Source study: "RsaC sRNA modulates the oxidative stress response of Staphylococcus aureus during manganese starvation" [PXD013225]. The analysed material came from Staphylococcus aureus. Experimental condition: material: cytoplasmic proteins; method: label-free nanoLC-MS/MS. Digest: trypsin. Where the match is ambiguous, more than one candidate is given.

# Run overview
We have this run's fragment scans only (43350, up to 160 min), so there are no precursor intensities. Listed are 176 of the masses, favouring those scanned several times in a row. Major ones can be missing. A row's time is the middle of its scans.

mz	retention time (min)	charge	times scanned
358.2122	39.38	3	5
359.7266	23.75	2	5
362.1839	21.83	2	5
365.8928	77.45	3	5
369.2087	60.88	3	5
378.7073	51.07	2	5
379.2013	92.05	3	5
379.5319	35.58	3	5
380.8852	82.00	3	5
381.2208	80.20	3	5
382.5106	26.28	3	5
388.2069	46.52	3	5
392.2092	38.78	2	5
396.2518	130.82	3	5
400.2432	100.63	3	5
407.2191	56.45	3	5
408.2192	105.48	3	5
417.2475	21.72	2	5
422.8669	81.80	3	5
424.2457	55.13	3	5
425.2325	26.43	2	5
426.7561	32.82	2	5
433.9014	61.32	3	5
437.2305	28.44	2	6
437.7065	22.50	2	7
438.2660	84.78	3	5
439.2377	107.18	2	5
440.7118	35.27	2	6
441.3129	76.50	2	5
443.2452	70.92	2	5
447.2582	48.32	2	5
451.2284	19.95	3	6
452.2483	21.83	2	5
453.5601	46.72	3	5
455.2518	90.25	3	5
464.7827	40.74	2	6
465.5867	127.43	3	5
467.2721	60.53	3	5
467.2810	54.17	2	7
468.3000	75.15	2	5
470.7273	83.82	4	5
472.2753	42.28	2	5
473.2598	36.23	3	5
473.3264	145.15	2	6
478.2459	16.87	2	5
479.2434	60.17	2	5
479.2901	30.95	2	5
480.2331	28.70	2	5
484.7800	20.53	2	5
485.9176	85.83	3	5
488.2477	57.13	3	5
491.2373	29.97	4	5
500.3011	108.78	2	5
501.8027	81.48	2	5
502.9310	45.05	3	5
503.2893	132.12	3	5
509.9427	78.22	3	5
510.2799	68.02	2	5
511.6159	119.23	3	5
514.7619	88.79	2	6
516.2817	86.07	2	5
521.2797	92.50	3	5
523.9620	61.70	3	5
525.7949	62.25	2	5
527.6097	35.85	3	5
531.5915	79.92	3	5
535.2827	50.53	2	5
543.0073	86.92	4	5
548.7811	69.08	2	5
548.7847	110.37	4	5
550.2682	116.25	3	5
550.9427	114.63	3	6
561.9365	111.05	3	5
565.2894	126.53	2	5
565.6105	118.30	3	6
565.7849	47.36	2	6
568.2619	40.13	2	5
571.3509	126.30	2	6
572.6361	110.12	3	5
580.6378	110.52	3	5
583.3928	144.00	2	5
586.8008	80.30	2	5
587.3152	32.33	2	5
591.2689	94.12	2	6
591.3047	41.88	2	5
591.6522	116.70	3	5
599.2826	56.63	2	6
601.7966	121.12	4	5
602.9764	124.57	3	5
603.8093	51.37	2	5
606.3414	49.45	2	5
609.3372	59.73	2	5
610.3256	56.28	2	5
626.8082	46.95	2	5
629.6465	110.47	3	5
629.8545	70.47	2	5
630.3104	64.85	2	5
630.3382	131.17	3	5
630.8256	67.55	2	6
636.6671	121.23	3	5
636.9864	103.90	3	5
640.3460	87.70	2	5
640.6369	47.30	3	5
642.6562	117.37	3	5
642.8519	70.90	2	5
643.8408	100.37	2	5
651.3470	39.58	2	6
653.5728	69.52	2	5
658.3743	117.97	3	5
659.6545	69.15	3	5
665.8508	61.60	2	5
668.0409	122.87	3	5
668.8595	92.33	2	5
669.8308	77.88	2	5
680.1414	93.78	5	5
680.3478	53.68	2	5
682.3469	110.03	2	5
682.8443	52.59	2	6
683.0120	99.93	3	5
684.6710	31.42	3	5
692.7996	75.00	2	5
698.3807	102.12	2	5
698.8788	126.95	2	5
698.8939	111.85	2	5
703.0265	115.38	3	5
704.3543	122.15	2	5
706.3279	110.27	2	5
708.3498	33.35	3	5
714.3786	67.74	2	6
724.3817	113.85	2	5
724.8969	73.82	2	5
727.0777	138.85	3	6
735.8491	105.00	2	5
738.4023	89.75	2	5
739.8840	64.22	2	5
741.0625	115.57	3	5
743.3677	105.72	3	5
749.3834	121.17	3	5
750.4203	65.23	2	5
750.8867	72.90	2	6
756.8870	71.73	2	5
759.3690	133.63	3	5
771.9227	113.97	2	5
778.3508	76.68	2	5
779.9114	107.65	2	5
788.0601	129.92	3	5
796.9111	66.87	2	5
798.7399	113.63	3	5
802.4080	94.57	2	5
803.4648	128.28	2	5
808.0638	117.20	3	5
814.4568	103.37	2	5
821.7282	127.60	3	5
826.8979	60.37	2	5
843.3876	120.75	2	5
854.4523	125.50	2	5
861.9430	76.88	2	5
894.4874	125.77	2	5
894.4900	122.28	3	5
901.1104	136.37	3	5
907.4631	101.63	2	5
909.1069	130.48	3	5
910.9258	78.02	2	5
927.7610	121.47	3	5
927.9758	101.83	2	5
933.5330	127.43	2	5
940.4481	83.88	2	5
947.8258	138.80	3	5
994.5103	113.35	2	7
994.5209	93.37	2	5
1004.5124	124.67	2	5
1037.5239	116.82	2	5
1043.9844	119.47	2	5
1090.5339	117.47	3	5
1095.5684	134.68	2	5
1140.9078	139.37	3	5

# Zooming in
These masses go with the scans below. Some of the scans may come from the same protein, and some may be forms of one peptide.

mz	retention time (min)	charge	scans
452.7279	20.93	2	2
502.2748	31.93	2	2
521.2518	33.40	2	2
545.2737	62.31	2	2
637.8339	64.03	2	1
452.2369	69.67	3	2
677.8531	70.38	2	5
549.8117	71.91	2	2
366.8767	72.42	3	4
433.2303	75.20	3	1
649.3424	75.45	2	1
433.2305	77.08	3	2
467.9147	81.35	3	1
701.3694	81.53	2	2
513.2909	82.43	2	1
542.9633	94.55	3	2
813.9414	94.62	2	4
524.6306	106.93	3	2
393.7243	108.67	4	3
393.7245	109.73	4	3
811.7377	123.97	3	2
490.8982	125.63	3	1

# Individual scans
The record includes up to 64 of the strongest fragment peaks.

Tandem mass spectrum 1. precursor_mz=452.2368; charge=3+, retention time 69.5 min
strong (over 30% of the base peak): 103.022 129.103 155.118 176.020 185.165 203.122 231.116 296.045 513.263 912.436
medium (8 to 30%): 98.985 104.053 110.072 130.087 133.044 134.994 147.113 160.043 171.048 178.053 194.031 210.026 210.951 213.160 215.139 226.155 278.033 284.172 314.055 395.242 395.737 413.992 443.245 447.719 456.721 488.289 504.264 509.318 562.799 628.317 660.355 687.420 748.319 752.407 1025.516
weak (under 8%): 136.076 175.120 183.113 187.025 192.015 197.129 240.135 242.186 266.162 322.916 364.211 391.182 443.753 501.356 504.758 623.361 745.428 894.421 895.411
Suggested sequence: VMVIC[+57.0215]ENPKHK
Assignment confidence: secure
Not ruled out: nothing close
Source protein: Large ribosomal subunit protein bL36 (rpmJ, P66298)
Fragment annotation: 147.113 = y1; 284.172 = y2; 509.318 = y4; 623.361 = y5; 752.407 = y6; 912.436 = y7; 456.721 = y7^2+; 1025.516 = y8; 513.263 = y8^2+; 562.799 = y9^2+; 628.317 = y10^2+; 231.116 = b2; 129.103 = y1-H2O; 130.087 = y1-NH3; 266.162 = y2-H2O; 395.242 = y3-NH3; 894.421 = y7-H2O; 895.411 = y7-NH3; 447.719 = y7-H2O^2+; 203.122 = a2; 185.165 = internal-VI-CO; 213.160 = internal-VI; 226.155 = internal-PK; 104.053 = imm. M; 110.072 = imm. H; 133.044 = imm. C(cam)

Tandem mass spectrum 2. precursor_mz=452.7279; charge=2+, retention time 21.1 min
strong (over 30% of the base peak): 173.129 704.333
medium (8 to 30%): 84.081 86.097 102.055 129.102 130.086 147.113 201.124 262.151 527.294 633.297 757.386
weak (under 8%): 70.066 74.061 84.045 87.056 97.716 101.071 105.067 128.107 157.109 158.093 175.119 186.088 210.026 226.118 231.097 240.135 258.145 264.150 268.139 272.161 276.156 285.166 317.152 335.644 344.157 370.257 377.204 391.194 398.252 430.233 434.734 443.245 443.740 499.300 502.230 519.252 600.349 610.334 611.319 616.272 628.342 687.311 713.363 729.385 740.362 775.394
Suggested sequence: SIANQESR
Assignment confidence: secure
Not ruled out: nothing close
Source protein: Fe-S cluster assembly protein SufD (sufD, A0A6G4IRD7)
Fragment annotation: 175.119 = y1; 262.151 = y2; 391.194 = y3; 519.252 = y4; 633.297 = y5; 317.152 = y5^2+; 704.333 = y6; 201.124 = b2; 272.161 = b3; 157.109 = y1-H2O; 158.093 = y1-NH3; 502.230 = y4-NH3; 616.272 = y5-NH3; 687.311 = y6-NH3; 344.157 = y6-NH3^2+; 173.129 = a2; 186.088 = internal-AN; 84.045 = imm. E-H2O; 86.097 = imm. L/I; 87.056 = imm. N; 101.071 = imm. Q; 102.055 = imm. E
Likely co-fragmented peptide: RQLETEK [z=2] - 147.113 = y1; 276.156 = y2; 285.166 = b2; 377.204 = y3; 398.252 = b3; 527.294 = b4; 628.342 = b5; 757.386 = b6

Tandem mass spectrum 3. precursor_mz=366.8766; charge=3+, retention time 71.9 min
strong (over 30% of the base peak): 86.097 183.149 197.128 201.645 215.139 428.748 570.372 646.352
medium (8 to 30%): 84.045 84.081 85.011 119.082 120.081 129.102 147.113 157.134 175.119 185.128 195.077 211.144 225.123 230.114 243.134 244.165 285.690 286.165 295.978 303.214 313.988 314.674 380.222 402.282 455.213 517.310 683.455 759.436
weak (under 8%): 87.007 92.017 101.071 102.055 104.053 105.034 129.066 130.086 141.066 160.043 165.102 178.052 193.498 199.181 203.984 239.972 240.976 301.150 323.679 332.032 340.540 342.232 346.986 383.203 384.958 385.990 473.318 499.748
Suggested sequence: ELPIEDVKR
Assignment confidence: secure
Not ruled out: nothing close
Source protein: Fe-S cluster assembly protein SufD (sufD, A0A6G4IRD7)
Fragment annotation: 175.119 = y1; 303.214 = y2; 402.282 = y3; 201.645 = y3^2+; 517.310 = y4; 646.352 = y5; 323.679 = y5^2+; 759.436 = y6; 380.222 = y6^2+; 428.748 = y7^2+; 286.165 = y7^3+; 243.134 = b2; 314.674 = y5-H2O^2+; 225.123 = b2-H2O; 102.055 = a1; 215.139 = a2; 183.149 = internal-LP-CO; 211.144 = internal-LP; 455.213 = internal-PIED; 84.045 = imm. E-H2O; 84.081 = imm. K-NH3; 86.097 = imm. L/I

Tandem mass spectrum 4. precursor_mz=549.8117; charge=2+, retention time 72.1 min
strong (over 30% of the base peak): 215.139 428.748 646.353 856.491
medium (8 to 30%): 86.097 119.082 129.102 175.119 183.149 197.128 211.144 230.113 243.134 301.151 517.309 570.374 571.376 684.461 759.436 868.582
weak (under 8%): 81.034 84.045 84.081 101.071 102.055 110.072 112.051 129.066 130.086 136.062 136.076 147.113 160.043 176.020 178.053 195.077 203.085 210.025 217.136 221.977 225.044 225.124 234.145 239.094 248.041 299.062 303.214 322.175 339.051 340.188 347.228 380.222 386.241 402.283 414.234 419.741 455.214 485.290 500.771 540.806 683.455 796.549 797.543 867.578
Same neutral mass as scan 3, at another charge and at about the same time. Shared peaks include scan 3's y1, y2, y3, y4, y5, y6, y6^2+ and y7^2+.
Suggested sequence: ELPIEDVKR
Assignment confidence: secure
Not ruled out: nothing close
Source protein: Fe-S cluster assembly protein SufD (sufD, A0A6G4IRD7)
Fragment annotation: 175.119 = y1; 303.214 = y2; 402.283 = y3; 517.309 = y4; 646.353 = y5; 759.436 = y6; 380.222 = y6^2+; 856.491 = y7; 428.748 = y7^2+; 485.290 = y8^2+; 243.134 = b2; 340.188 = b3; 419.741 = y7-H2O^2+; 225.124 = b2-H2O; 322.175 = b3-H2O; 102.055 = a1; 215.139 = a2; 540.806 = parent-H2O^2+; 183.149 = internal-LP-CO; 211.144 = internal-LP; 455.214 = internal-PIED; 84.045 = imm. E-H2O; 84.081 = imm. K-NH3; 86.097 = imm. L/I
Likely co-fragmented peptide: TQAILPLRGK [z=2] - 147.113 = y1; 230.113 = b2; 301.151 = b3; 414.234 = b4; 570.374 = y5; 683.455 = y6; 867.578 = y8

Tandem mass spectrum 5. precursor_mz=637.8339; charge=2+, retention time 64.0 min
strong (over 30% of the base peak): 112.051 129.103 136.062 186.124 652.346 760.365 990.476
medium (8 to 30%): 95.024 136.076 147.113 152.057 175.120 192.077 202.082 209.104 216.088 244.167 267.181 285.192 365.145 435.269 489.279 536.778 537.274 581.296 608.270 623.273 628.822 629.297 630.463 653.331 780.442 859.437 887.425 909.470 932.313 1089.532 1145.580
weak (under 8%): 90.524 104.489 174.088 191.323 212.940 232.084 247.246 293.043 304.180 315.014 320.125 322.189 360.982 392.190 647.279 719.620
Suggested sequence: GKVMVIC[+57.0215]ENPK
Assignment confidence: secure
Not ruled out: nothing close
Source protein: Large ribosomal subunit protein bL36 (rpmJ, P66298)
Fragment annotation: 147.113 = y1; 244.167 = y2; 647.279 = y5; 760.365 = y6; 859.437 = y7; 990.476 = y8; 1089.532 = y9; 186.124 = b2; 285.192 = b3; 129.103 = y1-H2O; 267.181 = b3-H2O; 628.822 = parent-H2O^2+
Likely co-fragmented peptide: SNYEKYSQVR [z=2] - 175.120 = y1; 202.082 = b2; 365.145 = b3; 489.279 = y4; 652.346 = y5; 780.442 = y6

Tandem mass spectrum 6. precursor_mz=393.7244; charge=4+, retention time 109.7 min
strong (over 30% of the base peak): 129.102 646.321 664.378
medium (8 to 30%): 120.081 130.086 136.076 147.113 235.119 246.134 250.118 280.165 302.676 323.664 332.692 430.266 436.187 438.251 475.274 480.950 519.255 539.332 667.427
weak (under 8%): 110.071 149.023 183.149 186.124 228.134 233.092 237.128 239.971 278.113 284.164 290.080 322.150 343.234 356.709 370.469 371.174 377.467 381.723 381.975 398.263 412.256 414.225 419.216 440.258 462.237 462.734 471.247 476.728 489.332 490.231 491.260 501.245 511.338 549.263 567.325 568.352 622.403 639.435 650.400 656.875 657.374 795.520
Suggested sequence: MKVRPSVKPIC[+57.0215]EK
Assignment confidence: secure
Not ruled out: nothing close
Source protein: Large ribosomal subunit protein bL36 (rpmJ, P66298)
Fragment annotation: 147.113 = y1; 436.187 = y3; 549.263 = y4; 646.321 = y5; 323.664 = y5^2+; 656.875 = y11^2+; 438.251 = y11^3+; 480.950 = y12^3+; 129.102 = y1-H2O; 130.086 = y1-NH3; 371.174 = internal-PIC[+57.0215]; 412.256 = internal-PSVK; 440.258 = internal-VRPS; 657.374 = y11^2+ 13C
Likely co-fragmented peptide: GKEGFINYPHSPVK [z=4] - 186.124 = b2; 343.234 = y3; 430.266 = y4; 519.255 = b5; 567.325 = y5; 664.378 = y6

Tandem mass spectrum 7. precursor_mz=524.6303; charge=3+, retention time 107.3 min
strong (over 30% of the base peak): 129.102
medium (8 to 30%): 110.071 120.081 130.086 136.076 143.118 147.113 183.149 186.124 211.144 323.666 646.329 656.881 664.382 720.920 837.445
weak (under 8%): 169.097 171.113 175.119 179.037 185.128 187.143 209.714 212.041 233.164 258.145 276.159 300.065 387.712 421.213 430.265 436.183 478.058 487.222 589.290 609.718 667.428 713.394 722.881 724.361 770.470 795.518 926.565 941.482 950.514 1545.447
The same neutral mass as scan 6, in a different charge state, but 2 min earlier. The peaks in common include scan 6's y1, y3, y5, y5^2+ and y11^2+.
Suggested sequence: MKVRPSVKPIC[+57.0215]EK
Assignment confidence: secure
Not ruled out: nothing close
Source protein: Large ribosomal subunit protein bL36 (rpmJ, P66298)
Fragment annotation: 147.113 = y1; 276.159 = y2; 436.183 = y3; 646.329 = y5; 323.666 = y5^2+; 387.712 = y6^2+; 656.881 = y11^2+; 720.920 = y12^2+; 926.565 = b8; 713.394 = b12^2+; 129.102 = y1-H2O; 130.086 = y1-NH3; 258.145 = y2-H2O

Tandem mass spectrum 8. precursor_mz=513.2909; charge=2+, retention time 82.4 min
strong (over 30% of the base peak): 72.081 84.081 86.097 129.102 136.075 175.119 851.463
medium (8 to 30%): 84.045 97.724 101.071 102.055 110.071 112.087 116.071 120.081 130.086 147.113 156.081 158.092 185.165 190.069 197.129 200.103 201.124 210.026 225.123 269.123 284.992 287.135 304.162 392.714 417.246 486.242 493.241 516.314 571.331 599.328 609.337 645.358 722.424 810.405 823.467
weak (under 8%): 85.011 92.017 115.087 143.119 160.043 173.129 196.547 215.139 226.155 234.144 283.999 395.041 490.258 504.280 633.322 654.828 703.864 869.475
Suggested sequence: [-17.0265]-QLREVIER
Assignment confidence: secure
Not ruled out: nothing close
Source protein: Fe-S cluster assembly protein SufD (sufD, A0A6G4IRD7)
Fragment annotation: 175.119 = y1; 304.162 = y2; 417.246 = y3; 516.314 = y4; 645.358 = y5; 225.123 = b2; 609.337 = b5; 722.424 = b6; 851.463 = b7; 158.092 = y1-NH3; 287.135 = y2-NH3; 493.241 = b4-NH3; 84.045 = a1; 197.129 = a2; 823.467 = a7; 72.081 = imm. V; 86.097 = imm. L/I; 101.071 = imm. Q; 102.055 = imm. E; 112.087 = imm. R-NH3

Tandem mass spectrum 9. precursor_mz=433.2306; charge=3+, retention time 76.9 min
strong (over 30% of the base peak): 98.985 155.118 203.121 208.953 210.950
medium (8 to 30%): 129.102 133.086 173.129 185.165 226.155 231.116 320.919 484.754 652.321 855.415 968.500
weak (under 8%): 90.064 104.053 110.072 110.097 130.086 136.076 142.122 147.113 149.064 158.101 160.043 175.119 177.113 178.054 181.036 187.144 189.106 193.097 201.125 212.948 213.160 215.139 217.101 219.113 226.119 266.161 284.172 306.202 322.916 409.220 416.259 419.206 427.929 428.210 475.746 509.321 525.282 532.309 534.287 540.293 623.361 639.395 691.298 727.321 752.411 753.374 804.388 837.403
Against scan 1, this peptide measures about 57.02 Da lighter. Recurring here: that scan's b2, y1, y2, y4, y5 and y6. Moved by the same mass, divided by the ion's charge: scan 1's y7 to 855.415, y7^2+ to 428.210, y8 to 968.500, y8^2+ to 484.754, y9^2+ to 534.287.
Suggested sequence: VMVICENPKHK
Assignment confidence: secure
Not ruled out: nothing close
Source protein: Large ribosomal subunit protein bL36 (rpmJ, P66298)
Fragment annotation: 147.113 = y1; 284.172 = y2; 509.321 = y4; 623.361 = y5; 752.411 = y6; 855.415 = y7; 428.210 = y7^2+; 968.500 = y8; 484.754 = y8^2+; 534.287 = y9^2+; 231.116 = b2; 129.102 = y1-H2O; 130.086 = y1-NH3; 266.161 = y2-H2O; 837.403 = y7-H2O; 419.206 = y7-H2O^2+; 475.746 = y8-H2O^2+; 525.282 = y9-H2O^2+; 203.121 = a2; 104.053 = imm. M; 110.072 = imm. H

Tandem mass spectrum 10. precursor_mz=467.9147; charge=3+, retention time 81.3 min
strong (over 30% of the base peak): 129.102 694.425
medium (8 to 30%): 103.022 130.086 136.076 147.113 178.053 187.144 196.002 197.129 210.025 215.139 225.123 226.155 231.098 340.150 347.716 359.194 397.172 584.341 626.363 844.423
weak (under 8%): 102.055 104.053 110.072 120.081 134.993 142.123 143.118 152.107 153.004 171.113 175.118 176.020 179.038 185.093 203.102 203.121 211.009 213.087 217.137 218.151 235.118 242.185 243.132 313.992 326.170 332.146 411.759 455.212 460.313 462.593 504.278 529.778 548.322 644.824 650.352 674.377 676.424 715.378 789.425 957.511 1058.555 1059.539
Suggested sequence: LTETLEMPKPDK
Assignment confidence: secure
Not ruled out: nothing close
Source protein: Fe-S cluster assembly protein SufD (sufD, A0A6G4IRD7)
Fragment annotation: 147.113 = y1; 359.194 = y3; 584.341 = y5; 715.378 = y6; 844.423 = y7; 957.511 = y8; 1058.555 = y9; 529.778 = y9^2+; 644.824 = y11^2+; 215.139 = b2; 129.102 = y1-H2O; 130.086 = y1-NH3; 197.129 = b2-H2O; 326.170 = b3-H2O; 187.144 = a2; 332.146 = internal-TET; 102.055 = imm. E; 104.053 = imm. M

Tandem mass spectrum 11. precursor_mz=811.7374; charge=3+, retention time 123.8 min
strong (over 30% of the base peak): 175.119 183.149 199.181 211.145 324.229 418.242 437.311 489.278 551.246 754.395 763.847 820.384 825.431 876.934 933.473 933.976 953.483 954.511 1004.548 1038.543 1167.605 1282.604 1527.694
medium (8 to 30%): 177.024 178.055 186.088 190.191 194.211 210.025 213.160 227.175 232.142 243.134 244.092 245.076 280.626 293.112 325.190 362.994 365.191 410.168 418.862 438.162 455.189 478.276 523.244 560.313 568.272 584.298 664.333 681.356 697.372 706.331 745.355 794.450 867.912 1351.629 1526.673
Suggested sequence: GDANPILLIDEDDVQAGHAASVGR
Assignment confidence: secure
Not ruled out: nothing close
Source protein: Fe-S cluster assembly protein SufD (sufD, A0A6G4IRD7)
Fragment annotation: 175.119 = y1; 232.142 = y2; 418.242 = y4; 489.278 = y5; 560.313 = y6; 697.372 = y7; 754.395 = y8; 825.431 = y9; 953.483 = y10; 584.298 = y12^2+; 1282.604 = y13; 706.331 = y14^2+; 1526.673 = y15; 763.847 = y15^2+; 820.384 = y16^2+; 876.934 = y17^2+; 933.473 = y18^2+; 1038.543 = y20^2+; 244.092 = b3; 455.189 = b5; 568.272 = b6; 681.356 = b7; 794.450 = b8; 867.912 = y17-H2O^2+; 438.162 = b5-NH3; 551.246 = b6-NH3; 664.333 = b7-NH3; 1004.548 = b10-H2O; 183.149 = internal-PI-CO; 186.088 = internal-AN; 199.181 = internal-IL-CO; 211.145 = internal-PI; 227.175 = internal-IL; 245.076 = internal-DE; 324.229 = internal-PIL; 437.311 = internal-PILL; 933.976 = y18^2+ 13C

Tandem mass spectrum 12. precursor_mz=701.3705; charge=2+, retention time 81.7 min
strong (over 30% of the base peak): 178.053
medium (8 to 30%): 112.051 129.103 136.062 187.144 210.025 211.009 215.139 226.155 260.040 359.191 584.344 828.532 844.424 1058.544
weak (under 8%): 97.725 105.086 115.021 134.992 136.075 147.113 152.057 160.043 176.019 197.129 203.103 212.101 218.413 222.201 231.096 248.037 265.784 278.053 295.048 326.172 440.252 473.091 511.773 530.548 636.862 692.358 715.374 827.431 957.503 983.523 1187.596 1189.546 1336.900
The same neutral mass as scan 10, in a different charge state and at about the same time. Shared peaks include scan 10's b2, y1, y3, y5, y6, y7, y8 and y9.
Suggested sequence: LTETLEMPKPDK
Assignment confidence: secure
Not ruled out: nothing close
Source protein: Fe-S cluster assembly protein SufD (sufD, A0A6G4IRD7)
Fragment annotation: 147.113 = y1; 359.191 = y3; 584.344 = y5; 715.374 = y6; 844.424 = y7; 957.503 = y8; 1058.544 = y9; 1187.596 = y10; 215.139 = b2; 129.103 = y1-H2O; 197.129 = b2-H2O; 326.172 = b3-H2O; 187.144 = a2; 692.358 = parent-H2O^2+

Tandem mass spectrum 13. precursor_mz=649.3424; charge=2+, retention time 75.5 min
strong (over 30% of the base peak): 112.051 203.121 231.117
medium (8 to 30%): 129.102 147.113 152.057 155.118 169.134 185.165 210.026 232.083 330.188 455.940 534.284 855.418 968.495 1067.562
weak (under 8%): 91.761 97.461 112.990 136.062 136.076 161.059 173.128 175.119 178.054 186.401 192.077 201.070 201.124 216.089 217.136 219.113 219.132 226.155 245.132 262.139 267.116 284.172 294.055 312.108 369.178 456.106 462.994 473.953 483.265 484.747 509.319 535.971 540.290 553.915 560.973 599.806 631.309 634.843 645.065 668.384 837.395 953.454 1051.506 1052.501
The same neutral mass as scan 9, at another charge. Shared peaks include that scan's b2, y1, y2, y4, y7, y8, y8^2+ and y9^2+.
Suggested sequence: VMVICENPKHK
Assignment confidence: secure
Not ruled out: nothing close
Source protein: Large ribosomal subunit protein bL36 (rpmJ, P66298)
Fragment annotation: 147.113 = y1; 284.172 = y2; 509.319 = y4; 855.418 = y7; 968.495 = y8; 484.747 = y8^2+; 1067.562 = y9; 534.284 = y9^2+; 599.806 = y10^2+; 231.117 = b2; 330.188 = b3; 129.102 = y1-H2O; 837.395 = y7-H2O; 203.121 = a2

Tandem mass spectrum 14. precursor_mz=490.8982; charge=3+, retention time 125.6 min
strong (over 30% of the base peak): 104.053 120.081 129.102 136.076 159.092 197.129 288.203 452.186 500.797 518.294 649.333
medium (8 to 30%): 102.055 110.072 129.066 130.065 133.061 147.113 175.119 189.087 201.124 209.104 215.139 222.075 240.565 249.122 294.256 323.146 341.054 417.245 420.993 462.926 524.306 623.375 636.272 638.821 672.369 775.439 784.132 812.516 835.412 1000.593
Suggested sequence: AHNEPSWMTELR
Assignment confidence: secure
Not ruled out: nothing close
Source protein: Fe-S cluster assembly protein SufD (sufD, A0A6G4IRD7)
Fragment annotation: 175.119 = y1; 288.203 = y2; 417.245 = y3; 518.294 = y4; 649.333 = y5; 835.412 = y6; 209.104 = b2; 323.146 = b3; 452.186 = b4; 636.272 = b6; 102.055 = imm. E; 104.053 = imm. M; 110.072 = imm. H; 159.092 = imm. W

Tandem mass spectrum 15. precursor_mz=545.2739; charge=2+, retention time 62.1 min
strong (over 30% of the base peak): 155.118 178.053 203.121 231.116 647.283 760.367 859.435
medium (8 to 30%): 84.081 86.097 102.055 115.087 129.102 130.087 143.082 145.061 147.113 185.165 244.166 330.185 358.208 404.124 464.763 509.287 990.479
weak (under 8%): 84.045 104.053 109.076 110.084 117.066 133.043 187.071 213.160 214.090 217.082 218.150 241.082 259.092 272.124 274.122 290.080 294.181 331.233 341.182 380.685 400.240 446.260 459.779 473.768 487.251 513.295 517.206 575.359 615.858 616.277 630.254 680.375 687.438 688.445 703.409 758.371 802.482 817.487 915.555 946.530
Compared with scan 5, this peptide measures about 185.12 Da lighter. The peaks in common include that scan's y1, y2, y5, y6, y7 and y8.
Suggested sequence: VMVIC[+57.0215]ENPK
Assignment confidence: secure
Not ruled out: nothing close
Source protein: Large ribosomal subunit protein bL36 (rpmJ, P66298)
Fragment annotation: 147.113 = y1; 244.166 = y2; 358.208 = y3; 487.251 = y4; 647.283 = y5; 760.367 = y6; 380.685 = y6^2+; 859.435 = y7; 990.479 = y8; 231.116 = b2; 330.185 = b3; 129.102 = y1-H2O; 130.087 = y1-NH3; 341.182 = y3-NH3; 630.254 = y5-NH3; 203.121 = a2; 185.165 = internal-VI-CO; 213.160 = internal-VI; 274.122 = internal-IC[+57.0215]; 290.080 = internal-C[+57.0215]E; 404.124 = internal-C[+57.0215]EN; 517.206 = internal-IC[+57.0215]EN; 84.045 = imm. E-H2O; 84.081 = imm. K-NH3; 86.097 = imm. L/I; 102.055 = imm. E; 104.053 = imm. M; 133.043 = imm. C(cam)

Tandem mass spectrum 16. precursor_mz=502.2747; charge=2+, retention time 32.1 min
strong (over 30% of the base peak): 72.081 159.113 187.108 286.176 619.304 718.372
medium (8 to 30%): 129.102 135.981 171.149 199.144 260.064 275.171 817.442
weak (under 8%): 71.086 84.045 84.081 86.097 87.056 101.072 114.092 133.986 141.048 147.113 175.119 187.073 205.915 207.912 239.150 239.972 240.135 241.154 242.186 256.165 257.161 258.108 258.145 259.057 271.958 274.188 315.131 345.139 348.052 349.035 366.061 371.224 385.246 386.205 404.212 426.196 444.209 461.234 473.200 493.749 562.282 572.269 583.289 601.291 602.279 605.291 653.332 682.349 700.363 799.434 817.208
Suggested sequence: SVVVGTGEQK
Assignment confidence: secure
Not ruled out: nothing close
Source protein: Fe-S cluster assembly protein SufD (sufD, A0A6G4IRD7)
Fragment annotation: 147.113 = y1; 275.171 = y2; 404.212 = y3; 461.234 = y4; 562.282 = y5; 619.304 = y6; 718.372 = y7; 817.442 = y8; 187.108 = b2; 286.176 = b3; 385.246 = b4; 129.102 = y1-H2O; 257.161 = y2-H2O; 258.145 = y2-NH3; 386.205 = y3-H2O; 444.209 = y4-NH3; 601.291 = y6-H2O; 602.279 = y6-NH3; 700.363 = y7-H2O; 799.434 = y8-H2O; 159.113 = a2; 171.149 = internal-VV-CO; 187.073 = internal-GE; 199.144 = internal-VV; 256.165 = internal-VVG; 258.108 = internal-EQ; 315.131 = internal-GEQ; 345.139 = internal-GTGE; 72.081 = imm. V; 84.045 = imm. E-H2O; 84.081 = imm. K-NH3; 101.072 = imm. Q

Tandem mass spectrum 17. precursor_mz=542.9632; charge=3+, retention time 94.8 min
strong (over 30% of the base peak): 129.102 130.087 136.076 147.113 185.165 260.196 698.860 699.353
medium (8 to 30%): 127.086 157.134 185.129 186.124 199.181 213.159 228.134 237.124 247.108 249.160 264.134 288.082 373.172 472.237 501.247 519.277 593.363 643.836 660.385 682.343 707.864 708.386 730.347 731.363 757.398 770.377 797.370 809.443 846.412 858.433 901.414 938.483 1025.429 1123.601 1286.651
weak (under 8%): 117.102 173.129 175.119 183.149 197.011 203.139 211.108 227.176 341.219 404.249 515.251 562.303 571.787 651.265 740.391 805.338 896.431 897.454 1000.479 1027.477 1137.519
Suggested sequence: IVQYGKETDGYILK
Assignment confidence: secure
Not ruled out: nothing close
Source protein: Fe-S cluster assembly protein SufD (sufD, A0A6G4IRD7)
Fragment annotation: 147.113 = y1; 260.196 = y2; 593.363 = y5; 708.386 = y6; 809.443 = y7; 938.483 = y8; 1123.601 = y10; 562.303 = y10^2+; 1286.651 = y11; 643.836 = y11^2+; 707.864 = y12^2+; 757.398 = y13^2+; 213.159 = b2; 341.219 = b3; 129.102 = y1-H2O; 130.087 = y1-NH3; 698.860 = y12-H2O^2+; 699.353 = y12-NH3^2+; 185.165 = a2; 186.124 = internal-GK; 199.181 = internal-IL-CO; 227.176 = internal-IL; 228.134 = internal-VQ; 136.076 = imm. Y

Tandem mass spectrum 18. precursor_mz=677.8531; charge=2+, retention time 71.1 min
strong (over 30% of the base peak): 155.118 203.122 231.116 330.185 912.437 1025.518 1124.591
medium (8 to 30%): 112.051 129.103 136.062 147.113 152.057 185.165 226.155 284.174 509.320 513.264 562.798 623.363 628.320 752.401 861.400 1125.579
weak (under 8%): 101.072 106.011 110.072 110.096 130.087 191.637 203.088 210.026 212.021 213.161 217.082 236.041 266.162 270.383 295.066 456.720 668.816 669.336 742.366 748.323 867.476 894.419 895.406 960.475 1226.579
Same neutral mass as scan 1, in a different charge state, but 2 min later. The peaks in common include that scan's y5, y6, y7, y7^2+, y8, y8^2+, y9^2+ and y10^2+.
Suggested sequence: VMVIC[+57.0215]ENPKHK
Assignment confidence: secure
Not ruled out: nothing close
Source protein: Large ribosomal subunit protein bL36 (rpmJ, P66298)
Fragment annotation: 147.113 = y1; 284.174 = y2; 509.320 = y4; 623.363 = y5; 752.401 = y6; 912.437 = y7; 456.720 = y7^2+; 1025.518 = y8; 513.264 = y8^2+; 1124.591 = y9; 562.798 = y9^2+; 628.320 = y10^2+; 231.116 = b2; 330.185 = b3; 129.103 = y1-H2O; 130.087 = y1-NH3; 266.162 = y2-H2O; 894.419 = y7-H2O; 895.406 = y7-NH3; 203.122 = a2; 669.336 = parent-NH3^2+; 185.165 = internal-VI-CO; 213.161 = internal-VI; 226.155 = internal-PK; 110.072 = imm. H

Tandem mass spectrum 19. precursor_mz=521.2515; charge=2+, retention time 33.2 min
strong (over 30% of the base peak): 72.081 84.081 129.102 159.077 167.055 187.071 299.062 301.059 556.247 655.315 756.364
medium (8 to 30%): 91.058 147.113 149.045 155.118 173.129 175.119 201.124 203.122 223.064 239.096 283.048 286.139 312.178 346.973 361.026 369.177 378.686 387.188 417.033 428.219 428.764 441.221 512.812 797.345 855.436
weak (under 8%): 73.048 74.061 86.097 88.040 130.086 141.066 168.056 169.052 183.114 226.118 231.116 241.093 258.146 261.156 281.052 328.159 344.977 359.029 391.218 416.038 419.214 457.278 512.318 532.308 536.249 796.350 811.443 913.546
Suggested sequence: DAVTVDEHR
Assignment confidence: secure
Not ruled out: nothing close
Source protein: Fe-S cluster assembly protein SufD (sufD, A0A6G4IRD7)
Fragment annotation: 175.119 = y1; 312.178 = y2; 441.221 = y3; 556.247 = y4; 655.315 = y5; 328.159 = y5^2+; 756.364 = y6; 378.686 = y6^2+; 855.436 = y7; 428.219 = y7^2+; 187.071 = b2; 286.139 = b3; 387.188 = b4; 419.214 = y7-H2O^2+; 369.177 = b4-H2O; 88.040 = a1; 159.077 = a2; 258.146 = a3; 173.129 = internal-VT-CO; 183.114 = internal-VT-H2O; 201.124 = internal-VT; 72.081 = imm. V; 74.061 = imm. T

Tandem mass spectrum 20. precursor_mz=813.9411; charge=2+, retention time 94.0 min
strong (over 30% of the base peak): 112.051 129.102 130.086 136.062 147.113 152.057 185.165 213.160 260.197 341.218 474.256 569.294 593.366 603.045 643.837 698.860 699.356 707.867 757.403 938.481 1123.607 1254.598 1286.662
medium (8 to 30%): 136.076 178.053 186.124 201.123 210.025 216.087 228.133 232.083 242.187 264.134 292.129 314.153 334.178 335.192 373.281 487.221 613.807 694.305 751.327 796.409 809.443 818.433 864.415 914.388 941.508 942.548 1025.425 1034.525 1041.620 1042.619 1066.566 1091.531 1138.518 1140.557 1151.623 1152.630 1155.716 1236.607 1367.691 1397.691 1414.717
Same neutral mass as scan 17, at another charge. Recurring here: scan 17's y5, y7, y8, y10, y11, y11^2+, y12^2+ and y13^2+.
Suggested sequence: IVQYGKETDGYILK
Assignment confidence: secure
Not ruled out: nothing close
Source protein: Fe-S cluster assembly protein SufD (sufD, A0A6G4IRD7)
Fragment annotation: 147.113 = y1; 260.197 = y2; 373.281 = y3; 593.366 = y5; 809.443 = y7; 938.481 = y8; 1066.566 = y9; 1123.607 = y10; 1286.662 = y11; 643.837 = y11^2+; 1414.717 = y12; 707.867 = y12^2+; 757.403 = y13^2+; 213.160 = b2; 341.218 = b3; 818.433 = b7; 1034.525 = b9; 1091.531 = b10; 1254.598 = b11; 1367.691 = b12; 129.102 = y1-H2O; 130.086 = y1-NH3; 242.187 = y2-H2O; 1397.691 = y12-NH3; 698.860 = y12-H2O^2+; 699.356 = y12-NH3^2+; 1236.607 = b11-H2O; 185.165 = a2; 186.124 = internal-GK; 228.133 = internal-VQ; 264.134 = internal-QY-CO; 292.129 = internal-QY; 334.178 = internal-GYI; 136.076 = imm. Y

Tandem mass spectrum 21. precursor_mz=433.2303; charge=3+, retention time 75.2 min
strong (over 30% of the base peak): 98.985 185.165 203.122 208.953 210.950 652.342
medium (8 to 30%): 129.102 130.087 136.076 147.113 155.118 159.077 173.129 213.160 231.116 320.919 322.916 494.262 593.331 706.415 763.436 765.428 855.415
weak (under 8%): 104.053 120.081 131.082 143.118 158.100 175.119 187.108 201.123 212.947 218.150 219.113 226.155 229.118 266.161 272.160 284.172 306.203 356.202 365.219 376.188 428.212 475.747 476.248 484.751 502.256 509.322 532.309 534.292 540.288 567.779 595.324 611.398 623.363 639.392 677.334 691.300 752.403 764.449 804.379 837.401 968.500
The same precursor as scan 9, but 2 min earlier. Recurring here: that scan's y4, y5, y6, y7, y7^2+, y8, y8^2+ and y9^2+.
Suggested sequence: VMVICENPKHK
Assignment confidence: secure
Not ruled out: nothing close
Source protein: Large ribosomal subunit protein bL36 (rpmJ, P66298)
Fragment annotation: 147.113 = y1; 284.172 = y2; 509.322 = y4; 623.363 = y5; 752.403 = y6; 855.415 = y7; 428.212 = y7^2+; 968.500 = y8; 484.751 = y8^2+; 534.292 = y9^2+; 231.116 = b2; 129.102 = y1-H2O; 130.087 = y1-NH3; 266.161 = y2-H2O; 837.401 = y7-H2O; 475.747 = y8-H2O^2+; 567.779 = b10-NH3^2+; 203.122 = a2; 104.053 = imm. M

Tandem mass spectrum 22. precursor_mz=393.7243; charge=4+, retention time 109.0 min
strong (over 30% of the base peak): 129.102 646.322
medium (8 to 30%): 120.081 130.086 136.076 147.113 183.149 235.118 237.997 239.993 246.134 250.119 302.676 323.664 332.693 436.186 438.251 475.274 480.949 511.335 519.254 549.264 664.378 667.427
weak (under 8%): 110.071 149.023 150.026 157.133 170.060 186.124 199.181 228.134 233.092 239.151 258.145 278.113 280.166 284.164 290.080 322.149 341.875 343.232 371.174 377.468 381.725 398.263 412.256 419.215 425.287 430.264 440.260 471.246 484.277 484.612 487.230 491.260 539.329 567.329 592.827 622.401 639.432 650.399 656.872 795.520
The same precursor as scan 6. The peaks in common include that scan's y1, y3, y4, y5, y5^2+, y11^2+, y11^3+ and y12^3+.
Suggested sequence: MKVRPSVKPIC[+57.0215]EK
Assignment confidence: secure
Not ruled out: nothing close
Source protein: Large ribosomal subunit protein bL36 (rpmJ, P66298)
Fragment annotation: 147.113 = y1; 436.186 = y3; 549.264 = y4; 646.322 = y5; 323.664 = y5^2+; 656.872 = y11^2+; 438.251 = y11^3+; 480.949 = y12^3+; 341.875 = b9^3+; 129.102 = y1-H2O; 130.086 = y1-NH3; 258.145 = y2-H2O; 371.174 = internal-PIC[+57.0215]; 412.256 = internal-PSVK; 440.260 = internal-VRPS
Likely co-fragmented peptide: GKEGFINYPHSPVK [z=4] - 186.124 = b2; 343.232 = y3; 430.264 = y4; 519.254 = b5; 664.378 = y6

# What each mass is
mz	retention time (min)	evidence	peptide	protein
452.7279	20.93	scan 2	SIANQESR	sufD
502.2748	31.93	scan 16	SVVVGTGEQK	sufD
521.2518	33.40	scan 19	DAVTVDEHR	sufD
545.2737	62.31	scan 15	VMVIC[+57.0215]ENPK	rpmJ
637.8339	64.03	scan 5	GKVMVIC[+57.0215]ENPK	rpmJ
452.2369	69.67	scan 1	VMVIC[+57.0215]ENPKHK	rpmJ
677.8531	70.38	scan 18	VMVIC[+57.0215]ENPKHK	rpmJ
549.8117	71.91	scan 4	ELPIEDVKR	sufD
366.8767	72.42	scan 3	ELPIEDVKR	sufD
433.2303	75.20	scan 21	VMVICENPKHK	rpmJ
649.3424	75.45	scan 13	VMVICENPKHK	rpmJ
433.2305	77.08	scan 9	VMVICENPKHK	rpmJ
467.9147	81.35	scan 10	LTETLEMPKPDK	sufD
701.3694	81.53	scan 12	LTETLEMPKPDK	sufD
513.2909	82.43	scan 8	[-17.0265]-QLREVIER	sufD
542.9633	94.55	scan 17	IVQYGKETDGYILK	sufD
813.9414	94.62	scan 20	IVQYGKETDGYILK	sufD
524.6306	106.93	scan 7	MKVRPSVKPIC[+57.0215]EK	rpmJ
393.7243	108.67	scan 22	MKVRPSVKPIC[+57.0215]EK	rpmJ
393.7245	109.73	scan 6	MKVRPSVKPIC[+57.0215]EK	rpmJ
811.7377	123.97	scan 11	GDANPILLIDEDDVQAGHAASVGR	sufD
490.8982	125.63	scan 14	AHNEPSWMTELR	sufD

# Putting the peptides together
- Scans 1, 5, 6, 7, 9, 13, 15, 18, 21 and 22: 4 peptides of Large ribosomal subunit protein bL36 (rpmJ, P66298). These scans cover residues 1-13 and 21-33 of its 37 residues.
- Scans 2, 3, 4, 8, 10, 11, 12, 14, 16, 17, 19 and 20: 9 peptides of Fe-S cluster assembly protein SufD (sufD, A0A6G4IRD7). These scans cover residues 19-30, 36-47, 135-143, 287-296, 303-316, 341-348, 358-381 and 415-431 of its 435 residues.